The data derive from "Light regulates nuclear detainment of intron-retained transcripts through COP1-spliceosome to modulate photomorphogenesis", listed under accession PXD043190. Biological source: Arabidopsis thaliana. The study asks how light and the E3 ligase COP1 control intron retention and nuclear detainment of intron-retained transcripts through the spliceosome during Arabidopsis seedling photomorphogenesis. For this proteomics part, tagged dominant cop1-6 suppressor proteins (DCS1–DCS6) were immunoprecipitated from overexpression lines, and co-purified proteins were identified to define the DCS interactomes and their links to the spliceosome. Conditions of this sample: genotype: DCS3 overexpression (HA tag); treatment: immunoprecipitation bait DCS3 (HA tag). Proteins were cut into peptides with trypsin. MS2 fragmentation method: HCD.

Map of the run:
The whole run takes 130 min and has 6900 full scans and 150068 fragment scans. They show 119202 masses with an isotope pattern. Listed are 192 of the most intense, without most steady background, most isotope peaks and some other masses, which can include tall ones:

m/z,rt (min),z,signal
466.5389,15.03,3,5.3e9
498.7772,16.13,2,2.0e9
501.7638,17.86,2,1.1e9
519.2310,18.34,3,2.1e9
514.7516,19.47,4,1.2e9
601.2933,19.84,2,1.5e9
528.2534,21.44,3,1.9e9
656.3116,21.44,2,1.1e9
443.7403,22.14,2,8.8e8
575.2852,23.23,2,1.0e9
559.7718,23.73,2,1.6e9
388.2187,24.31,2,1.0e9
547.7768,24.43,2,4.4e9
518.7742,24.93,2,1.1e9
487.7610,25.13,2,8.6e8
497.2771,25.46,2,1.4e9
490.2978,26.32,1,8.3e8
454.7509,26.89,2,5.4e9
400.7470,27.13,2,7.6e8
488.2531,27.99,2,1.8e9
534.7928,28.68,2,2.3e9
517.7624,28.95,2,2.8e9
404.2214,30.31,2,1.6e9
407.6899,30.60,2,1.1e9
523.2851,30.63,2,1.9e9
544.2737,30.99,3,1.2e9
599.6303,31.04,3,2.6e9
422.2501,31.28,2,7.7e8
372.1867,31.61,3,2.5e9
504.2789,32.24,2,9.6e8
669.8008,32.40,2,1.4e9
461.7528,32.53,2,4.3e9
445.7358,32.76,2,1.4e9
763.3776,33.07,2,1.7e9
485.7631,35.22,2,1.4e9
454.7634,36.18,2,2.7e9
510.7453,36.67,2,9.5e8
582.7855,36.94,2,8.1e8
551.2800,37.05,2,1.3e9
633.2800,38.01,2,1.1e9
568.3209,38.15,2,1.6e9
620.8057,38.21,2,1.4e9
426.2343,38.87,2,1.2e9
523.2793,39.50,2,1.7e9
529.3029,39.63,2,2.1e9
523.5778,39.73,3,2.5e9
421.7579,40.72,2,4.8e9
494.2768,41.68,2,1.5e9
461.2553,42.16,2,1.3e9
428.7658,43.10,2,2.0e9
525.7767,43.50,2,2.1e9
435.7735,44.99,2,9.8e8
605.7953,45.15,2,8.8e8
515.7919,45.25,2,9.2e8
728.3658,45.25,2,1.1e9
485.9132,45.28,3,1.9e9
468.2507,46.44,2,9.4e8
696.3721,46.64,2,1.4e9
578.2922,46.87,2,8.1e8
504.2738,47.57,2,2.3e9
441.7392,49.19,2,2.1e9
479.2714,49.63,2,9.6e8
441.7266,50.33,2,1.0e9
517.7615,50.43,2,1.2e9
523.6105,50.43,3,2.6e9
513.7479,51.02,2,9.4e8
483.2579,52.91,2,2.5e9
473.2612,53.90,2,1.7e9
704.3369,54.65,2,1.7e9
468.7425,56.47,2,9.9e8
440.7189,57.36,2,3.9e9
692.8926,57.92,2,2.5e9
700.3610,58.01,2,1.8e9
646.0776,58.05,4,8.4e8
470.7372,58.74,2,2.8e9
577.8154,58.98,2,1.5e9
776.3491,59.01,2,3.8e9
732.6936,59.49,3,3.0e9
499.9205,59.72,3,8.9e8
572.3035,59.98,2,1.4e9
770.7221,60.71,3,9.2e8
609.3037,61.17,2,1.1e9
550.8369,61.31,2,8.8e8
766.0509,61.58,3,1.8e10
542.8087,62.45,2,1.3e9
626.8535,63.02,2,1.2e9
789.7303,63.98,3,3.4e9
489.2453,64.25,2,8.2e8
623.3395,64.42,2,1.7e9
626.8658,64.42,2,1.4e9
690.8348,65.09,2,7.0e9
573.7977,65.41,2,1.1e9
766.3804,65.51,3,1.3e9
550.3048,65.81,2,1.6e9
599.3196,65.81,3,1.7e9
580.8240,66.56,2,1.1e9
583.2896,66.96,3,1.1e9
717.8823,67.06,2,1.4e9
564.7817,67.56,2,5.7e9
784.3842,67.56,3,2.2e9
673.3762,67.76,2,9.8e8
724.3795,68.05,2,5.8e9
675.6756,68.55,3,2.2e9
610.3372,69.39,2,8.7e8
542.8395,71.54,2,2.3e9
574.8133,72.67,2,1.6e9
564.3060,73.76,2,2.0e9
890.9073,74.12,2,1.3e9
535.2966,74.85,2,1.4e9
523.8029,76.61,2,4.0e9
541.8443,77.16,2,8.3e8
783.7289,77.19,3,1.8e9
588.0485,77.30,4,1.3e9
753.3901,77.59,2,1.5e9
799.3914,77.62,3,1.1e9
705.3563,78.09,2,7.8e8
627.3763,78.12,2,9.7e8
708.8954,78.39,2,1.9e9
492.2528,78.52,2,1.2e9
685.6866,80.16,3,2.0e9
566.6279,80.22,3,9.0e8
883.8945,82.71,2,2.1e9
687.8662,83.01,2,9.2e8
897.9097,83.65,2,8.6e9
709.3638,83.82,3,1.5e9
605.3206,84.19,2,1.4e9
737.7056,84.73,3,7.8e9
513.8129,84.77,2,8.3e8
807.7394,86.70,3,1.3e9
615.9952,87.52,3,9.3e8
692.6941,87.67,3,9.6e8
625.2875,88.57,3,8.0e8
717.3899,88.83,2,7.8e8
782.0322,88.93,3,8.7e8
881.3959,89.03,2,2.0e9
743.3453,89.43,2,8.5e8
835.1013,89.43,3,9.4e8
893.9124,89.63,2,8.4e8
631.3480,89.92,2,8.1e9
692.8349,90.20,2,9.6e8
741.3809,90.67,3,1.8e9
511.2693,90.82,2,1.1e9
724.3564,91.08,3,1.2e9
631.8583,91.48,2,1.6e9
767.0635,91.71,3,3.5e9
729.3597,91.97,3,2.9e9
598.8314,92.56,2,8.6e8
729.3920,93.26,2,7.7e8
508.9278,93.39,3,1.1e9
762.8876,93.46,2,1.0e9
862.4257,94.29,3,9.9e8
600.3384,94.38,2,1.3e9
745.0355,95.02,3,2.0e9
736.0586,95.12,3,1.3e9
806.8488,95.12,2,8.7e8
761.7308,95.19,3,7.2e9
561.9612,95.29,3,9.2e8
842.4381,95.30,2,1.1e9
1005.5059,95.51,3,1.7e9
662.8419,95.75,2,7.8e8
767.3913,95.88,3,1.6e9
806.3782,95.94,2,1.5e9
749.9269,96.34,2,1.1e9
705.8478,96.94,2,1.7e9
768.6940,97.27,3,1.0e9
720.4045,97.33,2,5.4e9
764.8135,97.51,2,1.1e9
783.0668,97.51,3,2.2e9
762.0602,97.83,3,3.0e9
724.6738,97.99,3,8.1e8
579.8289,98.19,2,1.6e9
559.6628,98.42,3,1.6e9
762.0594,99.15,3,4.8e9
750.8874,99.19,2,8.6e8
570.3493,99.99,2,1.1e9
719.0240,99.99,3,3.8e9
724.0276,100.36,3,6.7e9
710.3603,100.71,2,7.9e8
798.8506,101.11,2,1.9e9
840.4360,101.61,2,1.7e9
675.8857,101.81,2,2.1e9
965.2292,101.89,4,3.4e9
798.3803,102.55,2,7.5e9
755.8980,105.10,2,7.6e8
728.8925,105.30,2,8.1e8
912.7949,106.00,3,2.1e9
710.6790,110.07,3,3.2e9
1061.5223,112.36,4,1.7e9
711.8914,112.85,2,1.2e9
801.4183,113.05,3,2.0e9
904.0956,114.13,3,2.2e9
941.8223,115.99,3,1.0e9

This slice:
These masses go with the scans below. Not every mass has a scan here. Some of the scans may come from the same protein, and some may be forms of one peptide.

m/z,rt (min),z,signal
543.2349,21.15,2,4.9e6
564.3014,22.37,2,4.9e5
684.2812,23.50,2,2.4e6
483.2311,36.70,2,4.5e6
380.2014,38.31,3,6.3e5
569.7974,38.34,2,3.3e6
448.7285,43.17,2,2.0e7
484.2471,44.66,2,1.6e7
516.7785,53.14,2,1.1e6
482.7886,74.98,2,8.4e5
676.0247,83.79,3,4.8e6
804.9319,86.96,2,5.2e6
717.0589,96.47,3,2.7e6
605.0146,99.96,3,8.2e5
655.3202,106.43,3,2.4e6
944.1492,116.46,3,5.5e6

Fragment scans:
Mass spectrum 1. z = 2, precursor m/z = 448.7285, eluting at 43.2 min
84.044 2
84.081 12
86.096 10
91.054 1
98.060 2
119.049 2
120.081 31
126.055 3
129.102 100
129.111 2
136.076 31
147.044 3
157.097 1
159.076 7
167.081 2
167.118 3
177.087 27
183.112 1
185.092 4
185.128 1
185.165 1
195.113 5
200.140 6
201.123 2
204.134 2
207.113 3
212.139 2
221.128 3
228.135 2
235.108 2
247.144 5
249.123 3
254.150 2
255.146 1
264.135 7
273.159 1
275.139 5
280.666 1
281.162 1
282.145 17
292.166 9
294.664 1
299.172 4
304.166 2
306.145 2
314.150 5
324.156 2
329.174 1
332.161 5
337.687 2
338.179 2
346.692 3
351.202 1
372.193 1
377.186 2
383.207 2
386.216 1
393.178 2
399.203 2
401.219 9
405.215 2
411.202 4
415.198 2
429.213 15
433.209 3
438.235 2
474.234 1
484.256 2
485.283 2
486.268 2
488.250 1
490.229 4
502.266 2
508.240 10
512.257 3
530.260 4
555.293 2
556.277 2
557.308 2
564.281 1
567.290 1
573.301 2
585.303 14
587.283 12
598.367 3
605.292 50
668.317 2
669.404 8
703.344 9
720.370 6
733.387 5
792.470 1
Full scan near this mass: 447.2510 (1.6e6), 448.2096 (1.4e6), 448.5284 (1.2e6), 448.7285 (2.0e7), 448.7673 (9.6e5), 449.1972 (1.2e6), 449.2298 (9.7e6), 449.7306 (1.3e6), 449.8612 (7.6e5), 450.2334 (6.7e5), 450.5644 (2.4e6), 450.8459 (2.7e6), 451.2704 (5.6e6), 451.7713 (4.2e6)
Peptide call: YKPPSFTG, 0.99
Source protein: Ribulose bisphosphate carboxylase small subunit 1A, chloroplastic (RBCS-1A, P10795)
Annotation: 605.292 -> y6 | 136.076 -> Y immonium | 120.081 -> F immonium | 177.087 -> y2 | 282.145 -> internal PPS | 429.213 -> internal PPSF | 587.283 -> y6-H2O | 84.081 -> K-NH3 immonium | 508.240 -> y5 | 703.344 -> b6-NH3 | 292.166 -> b2 | 264.135 -> internal PPS-H2O | 159.076 -> y2-H2O | 720.370 -> b6 | 275.139 -> b2-NH3 | 733.387 -> y7 | 332.161 -> internal PSF | 314.150 -> internal PSF-H2O | 195.113 -> internal PP | 530.260 -> internal PPSFT | 490.229 -> y5-H2O | 185.092 -> internal PS | 207.113 -> internal SF-CO | 249.123 -> internal FT | 221.128 -> internal FT-CO | 433.209 -> internal PSFT | 167.118 -> internal PP-CO | 573.301 -> b5 | 486.268 -> b4 | 556.277 -> b5-NH3 | 393.178 -> y4-H2O | 306.145 -> y3-H2O | 235.108 -> internal SF | 167.081 -> internal PS-H2O | 324.156 -> y3 | 555.293 -> b5-H2O | 372.193 -> b3-NH3 | 157.097 -> internal PS-CO

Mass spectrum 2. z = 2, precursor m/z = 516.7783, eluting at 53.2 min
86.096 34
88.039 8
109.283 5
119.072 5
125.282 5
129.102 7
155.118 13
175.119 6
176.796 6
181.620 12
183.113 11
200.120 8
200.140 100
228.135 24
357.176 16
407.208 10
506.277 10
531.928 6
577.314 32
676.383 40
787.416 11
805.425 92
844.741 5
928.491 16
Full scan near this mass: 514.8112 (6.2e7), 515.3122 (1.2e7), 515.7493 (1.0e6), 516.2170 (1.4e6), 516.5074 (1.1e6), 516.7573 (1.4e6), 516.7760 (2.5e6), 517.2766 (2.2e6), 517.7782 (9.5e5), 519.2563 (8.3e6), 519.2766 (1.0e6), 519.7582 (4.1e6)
Peptide call: NIEVAVMTR, 0.99
Source protein: Proteasome subunit alpha type-7-B (PAD2, O24616) (or a close relative)
Annotation: 200.140 -> a2 | 805.425 -> y7 | 676.383 -> y6 | 86.096 -> L/I immonium | 577.314 -> y5 | 228.135 -> b2 | 357.176 -> b3 | 787.416 -> y7-H2O | 407.208 -> y3 | 506.277 -> y4 | 175.119 -> y1

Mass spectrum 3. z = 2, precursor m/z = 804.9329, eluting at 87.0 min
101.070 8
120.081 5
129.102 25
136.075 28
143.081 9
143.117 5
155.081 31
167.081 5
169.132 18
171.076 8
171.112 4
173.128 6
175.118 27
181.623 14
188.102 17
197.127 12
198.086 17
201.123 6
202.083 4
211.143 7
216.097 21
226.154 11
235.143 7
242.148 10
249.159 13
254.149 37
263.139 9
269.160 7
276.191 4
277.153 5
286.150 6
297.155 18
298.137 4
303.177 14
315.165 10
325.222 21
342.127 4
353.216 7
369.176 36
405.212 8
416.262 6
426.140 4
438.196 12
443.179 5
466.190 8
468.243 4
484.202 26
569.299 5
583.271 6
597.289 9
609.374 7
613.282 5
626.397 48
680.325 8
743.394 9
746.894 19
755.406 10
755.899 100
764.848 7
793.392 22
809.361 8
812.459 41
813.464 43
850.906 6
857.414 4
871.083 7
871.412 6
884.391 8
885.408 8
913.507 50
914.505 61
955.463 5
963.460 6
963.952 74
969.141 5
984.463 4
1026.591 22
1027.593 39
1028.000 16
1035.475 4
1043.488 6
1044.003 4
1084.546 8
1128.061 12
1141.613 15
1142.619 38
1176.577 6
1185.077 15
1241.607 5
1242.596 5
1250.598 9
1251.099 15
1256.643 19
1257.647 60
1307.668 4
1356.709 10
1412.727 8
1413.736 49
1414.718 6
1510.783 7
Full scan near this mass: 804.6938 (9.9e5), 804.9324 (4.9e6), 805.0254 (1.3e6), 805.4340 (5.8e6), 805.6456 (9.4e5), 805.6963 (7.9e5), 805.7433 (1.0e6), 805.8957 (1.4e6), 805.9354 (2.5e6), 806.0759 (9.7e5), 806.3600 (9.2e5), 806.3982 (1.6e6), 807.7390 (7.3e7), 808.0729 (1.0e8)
Peptide call: VPGVDDLTGEPLIQR, 0.99
Source protein: Adenylate kinase 3 (ADK2, Q9FK35)
Annotation: 913.507 -> y8 | 626.397 -> y5 | 813.464 -> y7 M+1 | 812.459 -> y7 | 254.149 -> b3 | 369.176 -> internal PGVD | 175.118 -> y1 | 484.202 -> internal PGVDD | 1026.591 -> y9 | 325.222 -> a4 | 1256.643 -> y11 | 169.132 -> a2 | 1141.613 -> y10 | 303.177 -> y2 | 197.127 -> b2 | 226.154 -> a3 | 597.289 -> internal PGVDDL | 1412.727 -> y13 | 101.070 -> Q immonium | 353.216 -> b4 | 609.374 -> y5-NH3 | 286.150 -> y2-NH3 | 583.271 -> b6 | 416.262 -> y3 | 468.243 -> b5

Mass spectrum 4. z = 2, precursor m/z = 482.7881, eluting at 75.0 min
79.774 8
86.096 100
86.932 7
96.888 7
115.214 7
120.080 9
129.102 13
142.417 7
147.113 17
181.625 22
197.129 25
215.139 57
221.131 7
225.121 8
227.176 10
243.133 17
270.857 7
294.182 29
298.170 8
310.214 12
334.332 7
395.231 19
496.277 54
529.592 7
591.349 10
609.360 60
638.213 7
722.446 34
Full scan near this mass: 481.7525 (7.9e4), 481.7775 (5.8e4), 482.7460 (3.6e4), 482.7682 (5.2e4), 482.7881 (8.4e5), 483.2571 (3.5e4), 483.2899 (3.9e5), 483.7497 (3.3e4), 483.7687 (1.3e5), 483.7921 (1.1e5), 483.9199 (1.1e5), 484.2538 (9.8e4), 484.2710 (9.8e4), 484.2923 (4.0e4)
Peptide call: ELILTTFK, 0.99
Source protein: Probable manganese-transporting ATPase PDR2 (PDR2, Q9LT02)
Annotation: 86.096 -> L/I immonium | 609.360 -> y5 | 215.139 -> a2 | 496.277 -> y4 | 722.446 -> y6 | 294.182 -> y2 | 395.231 -> y3 | 147.113 -> y1 | 243.133 -> b2 | 129.102 -> y1-H2O | 227.176 -> internal LI | 591.349 -> y5-H2O | 120.080 -> F immonium | 225.121 -> b2-H2O

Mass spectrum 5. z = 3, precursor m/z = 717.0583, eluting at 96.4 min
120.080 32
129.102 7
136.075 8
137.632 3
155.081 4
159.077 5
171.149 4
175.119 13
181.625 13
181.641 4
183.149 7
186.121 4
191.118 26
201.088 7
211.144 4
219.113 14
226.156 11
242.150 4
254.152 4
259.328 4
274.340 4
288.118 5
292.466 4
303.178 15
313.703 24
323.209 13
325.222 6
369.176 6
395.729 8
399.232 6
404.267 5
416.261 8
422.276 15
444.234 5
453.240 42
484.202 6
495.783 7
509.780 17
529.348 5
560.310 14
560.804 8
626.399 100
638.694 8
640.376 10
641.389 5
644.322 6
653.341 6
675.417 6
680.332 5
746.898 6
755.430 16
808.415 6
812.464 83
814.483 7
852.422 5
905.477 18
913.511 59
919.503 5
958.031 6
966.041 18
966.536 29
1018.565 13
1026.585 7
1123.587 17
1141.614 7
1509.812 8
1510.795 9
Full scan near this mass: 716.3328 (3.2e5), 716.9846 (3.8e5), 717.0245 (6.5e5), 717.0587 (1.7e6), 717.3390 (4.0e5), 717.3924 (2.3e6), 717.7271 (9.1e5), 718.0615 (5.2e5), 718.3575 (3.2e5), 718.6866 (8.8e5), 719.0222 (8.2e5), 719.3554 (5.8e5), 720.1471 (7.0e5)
Compared with scan 3, this peptide measures about 540.30 Da heavier. The peaks in common include that scan's y1, y2, y3, y5, y7, y8, y9 and y10. Moved by the same mass: that scan's b6 to 1123.587 (b11 here).
Peptide call: FAPPKVPGVDDLTGEPLIQR, 0.99
Source protein: Adenylate kinase 3 (ADK2, Q9FK35)
Annotation: 626.399 -> y5 | 812.464 -> y7 | 913.511 -> y8 | 120.080 -> F immonium | 966.536 -> y18++ M+1 | 191.118 -> a2 | 313.703 -> y5++ | 966.041 -> y18++ | 1123.587 -> b11 | 755.430 -> y6 | 422.276 -> internal PPKV | 303.178 -> y2 | 219.113 -> b2 | 175.119 -> y1 | 323.209 -> internal PPK | 226.156 -> internal PK | 640.376 -> b6 | 1509.812 -> y14 | 416.261 -> y3 | 1141.614 -> y10 | 183.149 -> internal PL-CO | 495.783 -> b10-H2O++ | 1026.585 -> y9 | 746.898 -> y14-NH3++ | 325.222 -> internal PKV | 399.232 -> y3-NH3 | 484.202 -> internal PGVDD | 369.176 -> internal PGVD | 288.118 -> internal TGE | 529.348 -> y4 | 159.077 -> internal TG | 254.152 -> internal VPG | 211.144 -> internal PL | 242.150 -> internal IQ | 155.081 -> internal PG

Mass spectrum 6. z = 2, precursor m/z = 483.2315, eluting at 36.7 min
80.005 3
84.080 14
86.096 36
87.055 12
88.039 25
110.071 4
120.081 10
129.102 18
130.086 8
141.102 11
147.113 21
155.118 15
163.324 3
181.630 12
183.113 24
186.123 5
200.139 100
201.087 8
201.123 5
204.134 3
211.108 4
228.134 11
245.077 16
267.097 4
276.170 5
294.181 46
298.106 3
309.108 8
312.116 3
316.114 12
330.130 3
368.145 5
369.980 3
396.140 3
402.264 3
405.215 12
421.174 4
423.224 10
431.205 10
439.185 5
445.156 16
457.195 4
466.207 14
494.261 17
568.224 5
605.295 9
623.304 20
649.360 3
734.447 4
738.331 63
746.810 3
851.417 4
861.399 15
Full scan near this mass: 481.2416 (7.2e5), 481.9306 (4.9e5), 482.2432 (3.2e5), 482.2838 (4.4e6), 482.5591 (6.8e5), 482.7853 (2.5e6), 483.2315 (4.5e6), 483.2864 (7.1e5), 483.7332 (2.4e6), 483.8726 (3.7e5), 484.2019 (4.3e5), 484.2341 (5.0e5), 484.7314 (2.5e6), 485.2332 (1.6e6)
Peptide call: NLDEAEFK, 0.99
Source protein: Gamma carbonic anhydrase 3, mitochondrial (GAMMACA3, Q94AU7)
Annotation: 200.139 -> a2 | 738.331 -> y6 | 294.181 -> y2 | 86.096 -> L/I immonium | 88.039 -> D immonium | 147.113 -> y1 | 623.304 -> y5 | 129.102 -> y1-H2O | 494.261 -> y4 | 245.077 -> internal DE | 445.156 -> internal DEAE | 84.080 -> K-NH3 immonium | 87.055 -> a1 | 316.114 -> internal DEA | 405.215 -> y3-H2O | 228.134 -> b2 | 120.081 -> F immonium | 423.224 -> y3 | 605.295 -> y5-H2O | 130.086 -> y1-NH3 | 201.087 -> internal EA | 276.170 -> y2-H2O | 211.108 -> b2-NH3 | 851.417 -> y7 | 298.106 -> internal DEA-H2O | 330.130 -> internal EAE | 312.116 -> internal EAE-H2O

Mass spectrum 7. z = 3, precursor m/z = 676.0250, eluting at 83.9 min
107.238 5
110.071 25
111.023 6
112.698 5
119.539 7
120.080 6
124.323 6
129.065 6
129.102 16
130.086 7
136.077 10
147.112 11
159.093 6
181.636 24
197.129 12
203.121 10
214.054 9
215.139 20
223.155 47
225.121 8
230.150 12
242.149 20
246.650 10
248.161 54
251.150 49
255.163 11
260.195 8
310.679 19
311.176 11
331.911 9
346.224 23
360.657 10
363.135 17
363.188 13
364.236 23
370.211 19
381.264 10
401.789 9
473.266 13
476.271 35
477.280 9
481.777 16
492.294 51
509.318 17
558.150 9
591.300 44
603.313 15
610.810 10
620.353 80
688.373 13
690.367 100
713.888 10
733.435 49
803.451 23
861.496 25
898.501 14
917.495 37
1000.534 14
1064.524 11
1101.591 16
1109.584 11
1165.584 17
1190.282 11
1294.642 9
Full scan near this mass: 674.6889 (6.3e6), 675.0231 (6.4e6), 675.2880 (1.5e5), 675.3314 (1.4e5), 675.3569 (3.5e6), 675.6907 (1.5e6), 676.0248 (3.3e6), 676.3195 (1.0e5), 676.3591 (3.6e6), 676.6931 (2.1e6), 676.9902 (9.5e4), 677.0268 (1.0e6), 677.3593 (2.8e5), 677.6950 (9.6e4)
Peptide call: HILQQLQTM[Oxidation]NIVDLDTK, 0.99
Source protein: Small ribosomal subunit protein eS19x (RPS19C, Q9FNP8)
Annotation: 690.367 -> y6 | 620.353 -> b5 | 248.161 -> y2 | 492.294 -> b4 | 251.150 -> b2 | 733.435 -> b6 | 223.155 -> a2 | 591.300 -> y5 | 917.495 -> y8 | 476.271 -> y4 | 861.496 -> b7 | 110.071 -> H immonium | 364.236 -> b3 | 803.451 -> y7 | 346.224 -> b3-H2O | 242.149 -> internal LQ | 310.679 -> b5++ | 370.211 -> internal LQQ | 1165.584 -> y10 | 363.135 -> internal TM[Oxidation]N | 481.777 -> b8++ | 129.102 -> y1-H2O | 1000.534 -> y9-CH4SO | 473.266 -> b8-NH3++ | 363.188 -> y3 | 230.150 -> y2-H2O | 1109.584 -> b9 | 147.112 -> y1 | 1064.524 -> y9 | 246.650 -> b4++ | 130.086 -> y1-NH3

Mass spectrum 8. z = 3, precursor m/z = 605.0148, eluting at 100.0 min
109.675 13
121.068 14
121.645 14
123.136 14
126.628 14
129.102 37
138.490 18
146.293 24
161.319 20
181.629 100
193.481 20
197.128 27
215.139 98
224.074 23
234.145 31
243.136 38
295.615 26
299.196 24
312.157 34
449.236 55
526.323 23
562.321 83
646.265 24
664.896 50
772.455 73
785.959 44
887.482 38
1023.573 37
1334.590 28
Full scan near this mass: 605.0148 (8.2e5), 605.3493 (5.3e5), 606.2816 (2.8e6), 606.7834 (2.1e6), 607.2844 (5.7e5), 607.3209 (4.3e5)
Peptide call: ELLESILKDPIITNSK, 0.90
Source protein: Calcineurin-binding protein 1 (CABIN1, F4JV59)
Annotation: 215.139 -> a2 | 562.321 -> y5 | 772.455 -> y7 | 449.236 -> y4 | 664.896 -> y12++ | 785.959 -> y14++ | 243.136 -> b2 | 887.482 -> y8 | 129.102 -> y1-H2O | 1023.573 -> b9-H2O | 234.145 -> y2

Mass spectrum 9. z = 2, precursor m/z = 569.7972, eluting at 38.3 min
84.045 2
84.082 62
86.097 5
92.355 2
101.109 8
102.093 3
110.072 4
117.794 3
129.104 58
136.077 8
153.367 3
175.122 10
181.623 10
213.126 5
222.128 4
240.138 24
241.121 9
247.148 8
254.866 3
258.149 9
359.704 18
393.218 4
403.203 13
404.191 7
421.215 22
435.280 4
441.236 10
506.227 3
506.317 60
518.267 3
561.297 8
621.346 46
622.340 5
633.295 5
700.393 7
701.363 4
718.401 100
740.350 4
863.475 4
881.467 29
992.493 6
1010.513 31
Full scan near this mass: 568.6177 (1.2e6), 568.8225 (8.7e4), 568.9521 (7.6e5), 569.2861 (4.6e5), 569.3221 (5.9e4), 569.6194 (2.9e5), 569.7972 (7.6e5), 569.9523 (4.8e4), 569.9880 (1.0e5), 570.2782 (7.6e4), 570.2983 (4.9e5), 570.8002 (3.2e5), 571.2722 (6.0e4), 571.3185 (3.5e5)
Peptide call: KEYPN[Deamidated]AFIR, 0.99
Source protein: Ribulose bisphosphate carboxylase small subunit 1A, chloroplastic (RBCS-1A, P10795)
Annotation: 718.401 -> y6 | 84.082 -> K-NH3 immonium | 506.317 -> y4 | 621.346 -> y5 | 1010.513 -> y8 | 881.467 -> y7 | 240.138 -> b2-H2O | 421.215 -> b3 | 359.704 -> y6++ | 403.203 -> b3-H2O | 175.122 -> y1 | 441.236 -> y7++ | 241.121 -> b2-NH3 | 258.149 -> b2 | 101.109 -> a1 | 136.077 -> Y immonium | 561.297 -> precursor-NH3++ | 404.191 -> b3-NH3 | 992.493 -> y8-H2O | 633.295 -> b5 | 86.097 -> L/I immonium | 393.218 -> a3 | 435.280 -> y3 | 518.267 -> b4 | 84.045 -> E-H2O immonium

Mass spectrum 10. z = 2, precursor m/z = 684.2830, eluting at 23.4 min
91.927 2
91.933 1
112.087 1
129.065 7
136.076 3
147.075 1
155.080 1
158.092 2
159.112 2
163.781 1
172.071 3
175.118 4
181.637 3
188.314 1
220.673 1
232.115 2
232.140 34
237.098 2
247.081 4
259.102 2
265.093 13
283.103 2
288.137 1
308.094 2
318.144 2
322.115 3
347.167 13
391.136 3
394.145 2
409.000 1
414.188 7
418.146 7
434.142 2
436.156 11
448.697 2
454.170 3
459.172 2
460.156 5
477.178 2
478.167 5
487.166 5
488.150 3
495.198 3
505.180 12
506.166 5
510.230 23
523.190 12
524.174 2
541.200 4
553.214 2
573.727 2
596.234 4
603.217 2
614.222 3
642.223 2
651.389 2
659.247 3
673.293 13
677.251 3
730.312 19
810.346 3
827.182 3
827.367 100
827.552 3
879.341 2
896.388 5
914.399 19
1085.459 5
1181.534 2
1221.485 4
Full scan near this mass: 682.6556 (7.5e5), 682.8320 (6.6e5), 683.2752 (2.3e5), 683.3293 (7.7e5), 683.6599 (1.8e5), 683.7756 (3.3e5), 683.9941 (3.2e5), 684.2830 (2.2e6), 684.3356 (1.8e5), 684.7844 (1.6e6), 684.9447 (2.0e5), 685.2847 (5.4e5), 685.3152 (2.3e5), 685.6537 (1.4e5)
Peptide call: EH[Oxidation]GNSPGYYDGR, 0.75
Source protein: Ribulose bisphosphate carboxylase small subunit 1A, chloroplastic (RBCS-1A, P10795), if the peptide is right
Annotation: 827.367 -> y7 | 232.140 -> y2 | 510.230 -> y4 | 730.312 -> y6 | 914.399 -> y8 | 673.293 -> y5 | 265.093 -> b2-H2O | 347.167 -> y3 | 523.190 -> b5-H2O | 436.156 -> b4-H2O | 414.188 -> y7++ | 896.388 -> y8-H2O | 1085.459 -> y10 | 1221.485 -> y11-NH3 | 596.234 -> internal PGYYD | 175.118 -> y1 | 541.200 -> b5 | 454.170 -> b4 | 172.071 -> internal GN | 810.346 -> y7-NH3 | 136.076 -> Y immonium | 322.115 -> b3-H2O | 524.174 -> b5-NH3 | 259.102 -> internal GNS | 448.697 -> y8-H2O++ | 158.092 -> y1-NH3 | 318.144 -> internal PGY | 283.103 -> b2 | 155.080 -> internal PG | 112.087 -> R-NH3 immonium

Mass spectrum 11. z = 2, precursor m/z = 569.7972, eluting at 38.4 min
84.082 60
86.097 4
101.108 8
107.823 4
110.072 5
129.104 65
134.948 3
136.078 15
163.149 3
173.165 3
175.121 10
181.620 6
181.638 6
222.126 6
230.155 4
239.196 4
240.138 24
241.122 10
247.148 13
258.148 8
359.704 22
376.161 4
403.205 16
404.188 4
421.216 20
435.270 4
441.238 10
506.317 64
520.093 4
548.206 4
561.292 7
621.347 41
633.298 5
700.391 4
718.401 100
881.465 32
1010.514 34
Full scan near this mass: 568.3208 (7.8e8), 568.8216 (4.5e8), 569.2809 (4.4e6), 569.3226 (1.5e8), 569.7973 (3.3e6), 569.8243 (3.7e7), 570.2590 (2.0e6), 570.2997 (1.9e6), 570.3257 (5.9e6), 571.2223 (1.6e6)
The same precursor as scan 9 and at about the same time. The peaks in common include scan 9's y1, y4, y5, y6, y6++, y7, y7++ and y8.
Peptide call: KEYPN[Deamidated]AFIR, 0.99
Source protein: Ribulose bisphosphate carboxylase small subunit 1A, chloroplastic (RBCS-1A, P10795)
Annotation: 718.401 -> y6 | 506.317 -> y4 | 84.082 -> K-NH3 immonium | 621.347 -> y5 | 1010.514 -> y8 | 881.465 -> y7 | 240.138 -> b2-H2O | 359.704 -> y6++ | 421.216 -> b3 | 403.205 -> b3-H2O | 136.078 -> Y immonium | 175.121 -> y1 | 441.238 -> y7++ | 241.122 -> b2-NH3 | 258.148 -> b2 | 101.108 -> a1 | 561.292 -> precursor-NH3++ | 633.298 -> b5 | 404.188 -> b3-NH3 | 86.097 -> L/I immonium | 230.155 -> a2

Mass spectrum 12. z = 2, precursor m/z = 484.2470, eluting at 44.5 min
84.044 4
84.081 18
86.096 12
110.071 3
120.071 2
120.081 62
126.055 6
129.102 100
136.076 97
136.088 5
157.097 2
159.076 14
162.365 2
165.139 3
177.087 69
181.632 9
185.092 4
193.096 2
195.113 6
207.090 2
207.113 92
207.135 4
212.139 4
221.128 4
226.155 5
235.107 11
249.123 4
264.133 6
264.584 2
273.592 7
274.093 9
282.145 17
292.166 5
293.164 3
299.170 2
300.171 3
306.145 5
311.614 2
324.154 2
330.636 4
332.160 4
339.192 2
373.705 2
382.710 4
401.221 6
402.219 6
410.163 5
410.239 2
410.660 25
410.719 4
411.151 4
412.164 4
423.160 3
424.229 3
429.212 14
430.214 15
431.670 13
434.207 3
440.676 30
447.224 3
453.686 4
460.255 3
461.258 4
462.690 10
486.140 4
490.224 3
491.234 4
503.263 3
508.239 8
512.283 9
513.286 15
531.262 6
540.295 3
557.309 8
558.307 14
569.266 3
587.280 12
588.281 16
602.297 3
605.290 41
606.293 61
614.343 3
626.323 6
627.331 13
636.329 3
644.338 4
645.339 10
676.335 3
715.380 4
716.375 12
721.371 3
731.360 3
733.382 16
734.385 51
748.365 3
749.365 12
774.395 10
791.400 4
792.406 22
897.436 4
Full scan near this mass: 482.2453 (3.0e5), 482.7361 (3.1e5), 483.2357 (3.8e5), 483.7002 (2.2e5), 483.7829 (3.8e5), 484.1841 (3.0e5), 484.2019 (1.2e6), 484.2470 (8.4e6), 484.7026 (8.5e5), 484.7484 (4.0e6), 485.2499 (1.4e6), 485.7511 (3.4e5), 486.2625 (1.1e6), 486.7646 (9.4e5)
Relative to scan 1, this peptide measures about 71.04 Da heavier. Recurring here: scan 1's y2, y3, y5, y6 and y7. Shifted by that mass: that scan's b4 to 557.309 (b5 here), b5 to 644.338 (b6 here), b6 to 791.400 (b7 here).
Peptide call: AYKPPSFTG, 0.99
Source protein: Ribulose bisphosphate carboxylase small subunit 1A, chloroplastic (RBCS-1A, P10795)
Annotation: 136.076 -> Y immonium | 207.113 -> a2 | 177.087 -> y2 | 120.081 -> F immonium | 605.290 -> y6 | 84.081 -> K-NH3 immonium | 282.145 -> internal PPS | 733.382 -> y7 | 429.212 -> internal PPSF | 159.076 -> y2-H2O | 587.280 -> y6-H2O | 235.107 -> b2 | 508.239 -> y5 | 557.309 -> b5 | 626.323 -> b6-H2O | 195.113 -> internal PP | 264.133 -> internal PPS-H2O | 226.155 -> internal KP | 292.166 -> internal YK | 306.145 -> y3-H2O | 221.128 -> internal FT-CO | 791.400 -> b7 | 644.338 -> b6 | 332.160 -> internal PSF | 185.092 -> internal PS | 715.380 -> y7-H2O | 249.123 -> internal FT | 490.224 -> y5-H2O | 460.255 -> b4 | 410.239 -> internal KPPS | 324.154 -> y3 | 157.097 -> internal PS-CO

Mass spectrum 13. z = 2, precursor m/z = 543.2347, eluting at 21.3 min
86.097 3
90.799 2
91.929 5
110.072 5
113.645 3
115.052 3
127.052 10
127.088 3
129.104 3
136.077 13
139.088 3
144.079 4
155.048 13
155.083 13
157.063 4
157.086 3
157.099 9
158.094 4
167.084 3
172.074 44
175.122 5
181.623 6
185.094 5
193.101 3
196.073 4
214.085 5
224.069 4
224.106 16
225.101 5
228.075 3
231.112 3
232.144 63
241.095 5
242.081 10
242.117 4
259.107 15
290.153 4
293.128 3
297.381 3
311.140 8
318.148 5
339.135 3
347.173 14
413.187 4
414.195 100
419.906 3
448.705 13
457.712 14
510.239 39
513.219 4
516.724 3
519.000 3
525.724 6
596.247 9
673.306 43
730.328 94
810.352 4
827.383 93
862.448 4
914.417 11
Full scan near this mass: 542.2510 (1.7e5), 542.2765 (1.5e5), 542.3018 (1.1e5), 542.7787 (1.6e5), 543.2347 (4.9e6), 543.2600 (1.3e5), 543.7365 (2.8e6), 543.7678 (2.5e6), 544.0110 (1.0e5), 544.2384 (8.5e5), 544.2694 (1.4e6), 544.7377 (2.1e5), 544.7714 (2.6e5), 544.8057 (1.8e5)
Peptide call: GNSPGYYDGR, 0.99
Source protein: Ribulose bisphosphate carboxylase small subunit 1A, chloroplastic (RBCS-1A, P10795)
Annotation: 414.195 -> y7++ | 730.328 -> y6 | 827.383 -> y7 | 232.144 -> y2 | 172.074 -> b2 | 673.306 -> y5 | 510.239 -> y4 | 224.106 -> internal SPG-H2O | 259.107 -> b3 | 457.712 -> y8++ | 347.173 -> y3 | 448.705 -> y8-H2O++ | 155.083 -> internal PG | 155.048 -> b2-NH3 | 136.077 -> Y immonium | 914.417 -> y8 | 242.081 -> b3-NH3 | 596.247 -> internal PGYYD | 157.099 -> internal SP-CO | 241.095 -> b3-H2O | 318.148 -> internal PGY | 175.122 -> y1 | 185.094 -> internal SP | 413.187 -> b5 | 158.094 -> y1-NH3 | 810.352 -> y7-NH3 | 242.117 -> internal SPG | 144.079 -> a2 | 167.084 -> internal SP-H2O | 339.135 -> b4-NH3 | 231.112 -> a3 | 127.088 -> internal PG-CO

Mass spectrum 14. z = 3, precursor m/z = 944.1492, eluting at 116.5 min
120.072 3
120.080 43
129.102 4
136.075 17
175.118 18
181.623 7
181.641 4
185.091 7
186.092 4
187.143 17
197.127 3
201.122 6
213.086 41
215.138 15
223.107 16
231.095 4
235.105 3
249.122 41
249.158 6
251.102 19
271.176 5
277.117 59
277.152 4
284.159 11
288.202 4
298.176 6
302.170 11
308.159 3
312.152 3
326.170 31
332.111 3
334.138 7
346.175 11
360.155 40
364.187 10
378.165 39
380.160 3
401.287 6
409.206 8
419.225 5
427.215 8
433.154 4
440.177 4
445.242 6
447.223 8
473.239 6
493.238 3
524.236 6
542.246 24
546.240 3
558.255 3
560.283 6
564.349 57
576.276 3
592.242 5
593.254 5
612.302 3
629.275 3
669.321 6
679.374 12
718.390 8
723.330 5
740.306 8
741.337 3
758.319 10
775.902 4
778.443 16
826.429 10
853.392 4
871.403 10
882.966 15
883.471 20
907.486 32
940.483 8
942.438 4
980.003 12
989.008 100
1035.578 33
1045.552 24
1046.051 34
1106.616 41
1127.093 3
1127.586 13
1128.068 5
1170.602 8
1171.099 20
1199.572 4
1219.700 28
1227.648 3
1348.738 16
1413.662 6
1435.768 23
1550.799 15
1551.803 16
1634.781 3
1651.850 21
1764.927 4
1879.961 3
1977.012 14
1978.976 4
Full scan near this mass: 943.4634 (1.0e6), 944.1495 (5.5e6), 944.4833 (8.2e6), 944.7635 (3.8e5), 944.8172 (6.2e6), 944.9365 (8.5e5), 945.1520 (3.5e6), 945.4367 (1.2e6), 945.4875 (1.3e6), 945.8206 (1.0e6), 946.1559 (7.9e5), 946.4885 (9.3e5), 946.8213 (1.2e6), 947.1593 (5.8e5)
Peptide call: FETLSYLPDLTDSELAKEVDYLIR, 0.99
Source protein: Ribulose bisphosphate carboxylase small subunit 1A, chloroplastic (RBCS-1A, P10795)
Annotation: 989.008 -> y17++ | 277.117 -> b2 | 564.349 -> y4 | 120.080 -> F immonium | 213.086 -> internal PD | 249.122 -> a2 | 1106.616 -> y9 | 360.155 -> b3-H2O | 378.165 -> b3 | 1046.051 -> y18++ M+1 | 1035.578 -> y8 | 907.486 -> y7 | 326.170 -> internal LPD | 1219.700 -> y10 | 1045.552 -> y18++ | 542.246 -> internal PDLTD | 1435.768 -> y12 | 1651.850 -> y14 | 1171.099 -> y20++ M+1 | 883.471 -> y15++ M+1 | 251.102 -> internal SY | 175.118 -> y1 | 187.143 -> internal TL-CO | 136.075 -> Y immonium | 1551.803 -> y13 M+1 | 1348.738 -> y11 | 223.107 -> internal SY-CO | 778.443 -> y6 | 215.138 -> internal TL | 1550.799 -> y13 | 882.966 -> y15++ | 1977.012 -> y17 | 679.374 -> y5 | 980.003 -> y17-H2O++ | 346.175 -> internal LSY-H2O | 284.159 -> internal TLS-H2O | 302.170 -> internal TLS | 826.429 -> y14++ | 364.187 -> internal LSY | 940.483 -> y16++ | 427.215 -> internal PDLT | 1170.602 -> y20++ | 718.390 -> y12++ | 185.091 -> internal PD-CO | 401.287 -> y3 | 473.239 -> b4-H2O | 445.242 -> y7-H2O++ | 249.158 -> internal YL-CO | 201.122 -> internal LS | 723.330 -> b6-H2O | 271.176 -> y2-NH3 | 775.902 -> y13++ | 1764.927 -> y15 | 288.202 -> y2 | 277.152 -> internal YL | 231.095 -> internal ET | 433.154 -> internal TDSE | 629.275 -> internal PDLTDS | 197.127 -> internal TL-H2O | 1879.961 -> y16 | 741.337 -> b6

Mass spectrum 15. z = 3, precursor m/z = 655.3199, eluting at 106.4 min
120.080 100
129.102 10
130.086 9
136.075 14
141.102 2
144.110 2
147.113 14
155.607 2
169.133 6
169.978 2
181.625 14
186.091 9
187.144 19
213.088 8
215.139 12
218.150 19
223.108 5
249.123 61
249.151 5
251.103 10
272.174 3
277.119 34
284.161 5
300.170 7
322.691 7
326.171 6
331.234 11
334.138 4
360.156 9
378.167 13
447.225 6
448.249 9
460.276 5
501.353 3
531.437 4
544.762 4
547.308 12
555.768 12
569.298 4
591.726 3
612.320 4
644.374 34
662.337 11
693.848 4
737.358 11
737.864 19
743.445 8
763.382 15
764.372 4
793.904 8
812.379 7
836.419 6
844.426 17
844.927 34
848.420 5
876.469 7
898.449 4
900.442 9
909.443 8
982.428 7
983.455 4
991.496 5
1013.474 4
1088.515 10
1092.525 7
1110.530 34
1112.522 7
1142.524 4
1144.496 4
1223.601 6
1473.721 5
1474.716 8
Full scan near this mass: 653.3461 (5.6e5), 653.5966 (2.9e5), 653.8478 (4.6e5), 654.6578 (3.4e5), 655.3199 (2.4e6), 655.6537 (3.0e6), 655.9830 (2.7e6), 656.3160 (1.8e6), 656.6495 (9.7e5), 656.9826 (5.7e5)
Compared with scan 14, the neutral mass is about 866.49 Da lighter. The peaks in common include that scan's b2 and b3. Shifted by that mass, divided by the ion's charge: scan 14's y16 to 1013.474 (y9 here), y17 to 1110.530 (y10 here), y17++ to 555.768 (y10++ here), y20++ to 737.358 (y13++ here).
Peptide call: FETLSYLPDLTDSELAK + a sodium ion in place of a proton (+21.982 Da) (site open), 0.90
Source protein: Ribulose bisphosphate carboxylase small subunit 1A, chloroplastic (RBCS-1A, P10795)
Annotation: 120.080 -> F immonium | 249.123 -> a2 | 844.927 -> y15++ M+1 | 277.119 -> b2 | 1110.530 -> y10 | 218.150 -> y2 | 187.144 -> internal TL-CO | 737.864 -> y13++ M+1 | 844.426 -> y15++ | 763.382 -> y7 | 136.075 -> Y immonium | 147.113 -> y1 | 378.167 -> b3 | 215.139 -> internal TL | 547.308 -> y5 | 555.768 -> y10++ | 737.358 -> y13++ | 331.234 -> y3 | 662.337 -> y6 | 251.103 -> internal SY | 129.102 -> y1-H2O | 360.156 -> b3-H2O | 900.442 -> y16-NH3++ | 130.086 -> y1-NH3 | 793.904 -> y14++ | 1474.716 -> y13 M+1 | 1092.525 -> y10-H2O | 876.469 -> y8 | 1223.601 -> y11 | 836.419 -> b7-H2O | 223.108 -> internal SY-CO | 460.276 -> y4 | 1473.721 -> y13 | 693.848 -> y12++ | 1013.474 -> y9

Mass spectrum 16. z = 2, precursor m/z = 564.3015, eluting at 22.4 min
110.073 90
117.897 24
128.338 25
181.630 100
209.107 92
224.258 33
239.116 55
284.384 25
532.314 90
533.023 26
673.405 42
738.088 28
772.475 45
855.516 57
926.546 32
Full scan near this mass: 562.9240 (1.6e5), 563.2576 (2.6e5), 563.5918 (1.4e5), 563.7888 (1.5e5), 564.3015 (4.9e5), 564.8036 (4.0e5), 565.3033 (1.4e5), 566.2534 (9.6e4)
Peptide call: HAM[Oxidation]VASGALVR, 0.90
Source protein: Gamma carbonic anhydrase 3, mitochondrial (GAMMACA3, Q94AU7)
Annotation: 209.107 -> b2 | 110.073 -> H immonium | 772.475 -> y8 | 673.405 -> y7 | 926.546 -> y10-CH4SO

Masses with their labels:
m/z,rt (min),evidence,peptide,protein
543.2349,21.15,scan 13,GNSPGYYDGR,RBCS-1A
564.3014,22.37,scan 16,HAM[Oxidation]VASGALVR,GAMMACA3
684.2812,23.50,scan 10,EH[Oxidation]GNSPGYYDGR (uncertain),"RBCS-1A, if the peptide is right"
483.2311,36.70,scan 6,NLDEAEFK,GAMMACA3
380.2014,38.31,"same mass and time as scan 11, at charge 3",KEYPN[Deamidated]AFIR,RBCS-1A
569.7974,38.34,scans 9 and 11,KEYPN[Deamidated]AFIR,RBCS-1A
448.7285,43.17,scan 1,YKPPSFTG,RBCS-1A
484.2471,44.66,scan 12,AYKPPSFTG,RBCS-1A
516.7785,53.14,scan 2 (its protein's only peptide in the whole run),NIEVAVMTR,PAD2 (or a close relative) (rests on one peptide)
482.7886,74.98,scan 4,ELILTTFK,PDR2
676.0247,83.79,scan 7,HILQQLQTM[Oxidation]NIVDLDTK,RPS19C
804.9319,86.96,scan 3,VPGVDDLTGEPLIQR,ADK2
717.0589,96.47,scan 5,FAPPKVPGVDDLTGEPLIQR,ADK2
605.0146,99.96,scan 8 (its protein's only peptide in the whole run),ELLESILKDPIITNSK,CABIN1 (rests on one peptide)
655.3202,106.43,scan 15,FETLSYLPDLTDSELAK with a sodium ion in place of a proton (+21.982 Da) (unlocalised),RBCS-1A
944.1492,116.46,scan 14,FETLSYLPDLTDSELAKEVDYLIR,RBCS-1A

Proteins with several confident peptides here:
- Scans 1, 9, 11, 12, 13, 14 and 15: 6 peptides of Ribulose bisphosphate carboxylase small subunit 1A, chloroplastic (RBCS-1A, P10795). These scans cover residues 67-90, 111-120, 147-155 and 172-180 of its 180 residues. Scan 10 may belong here too.
- Scans 3 and 5: 2 peptides of Adenylate kinase 3 (ADK2, Q9FK35). These scans cover residues 175-194 of its 248 residues.
- Scans 6 and 16: 2 peptides of Gamma carbonic anhydrase 3, mitochondrial (GAMMACA3, Q94AU7). These scans cover residues 160-170 and 221-228 of its 258 residues.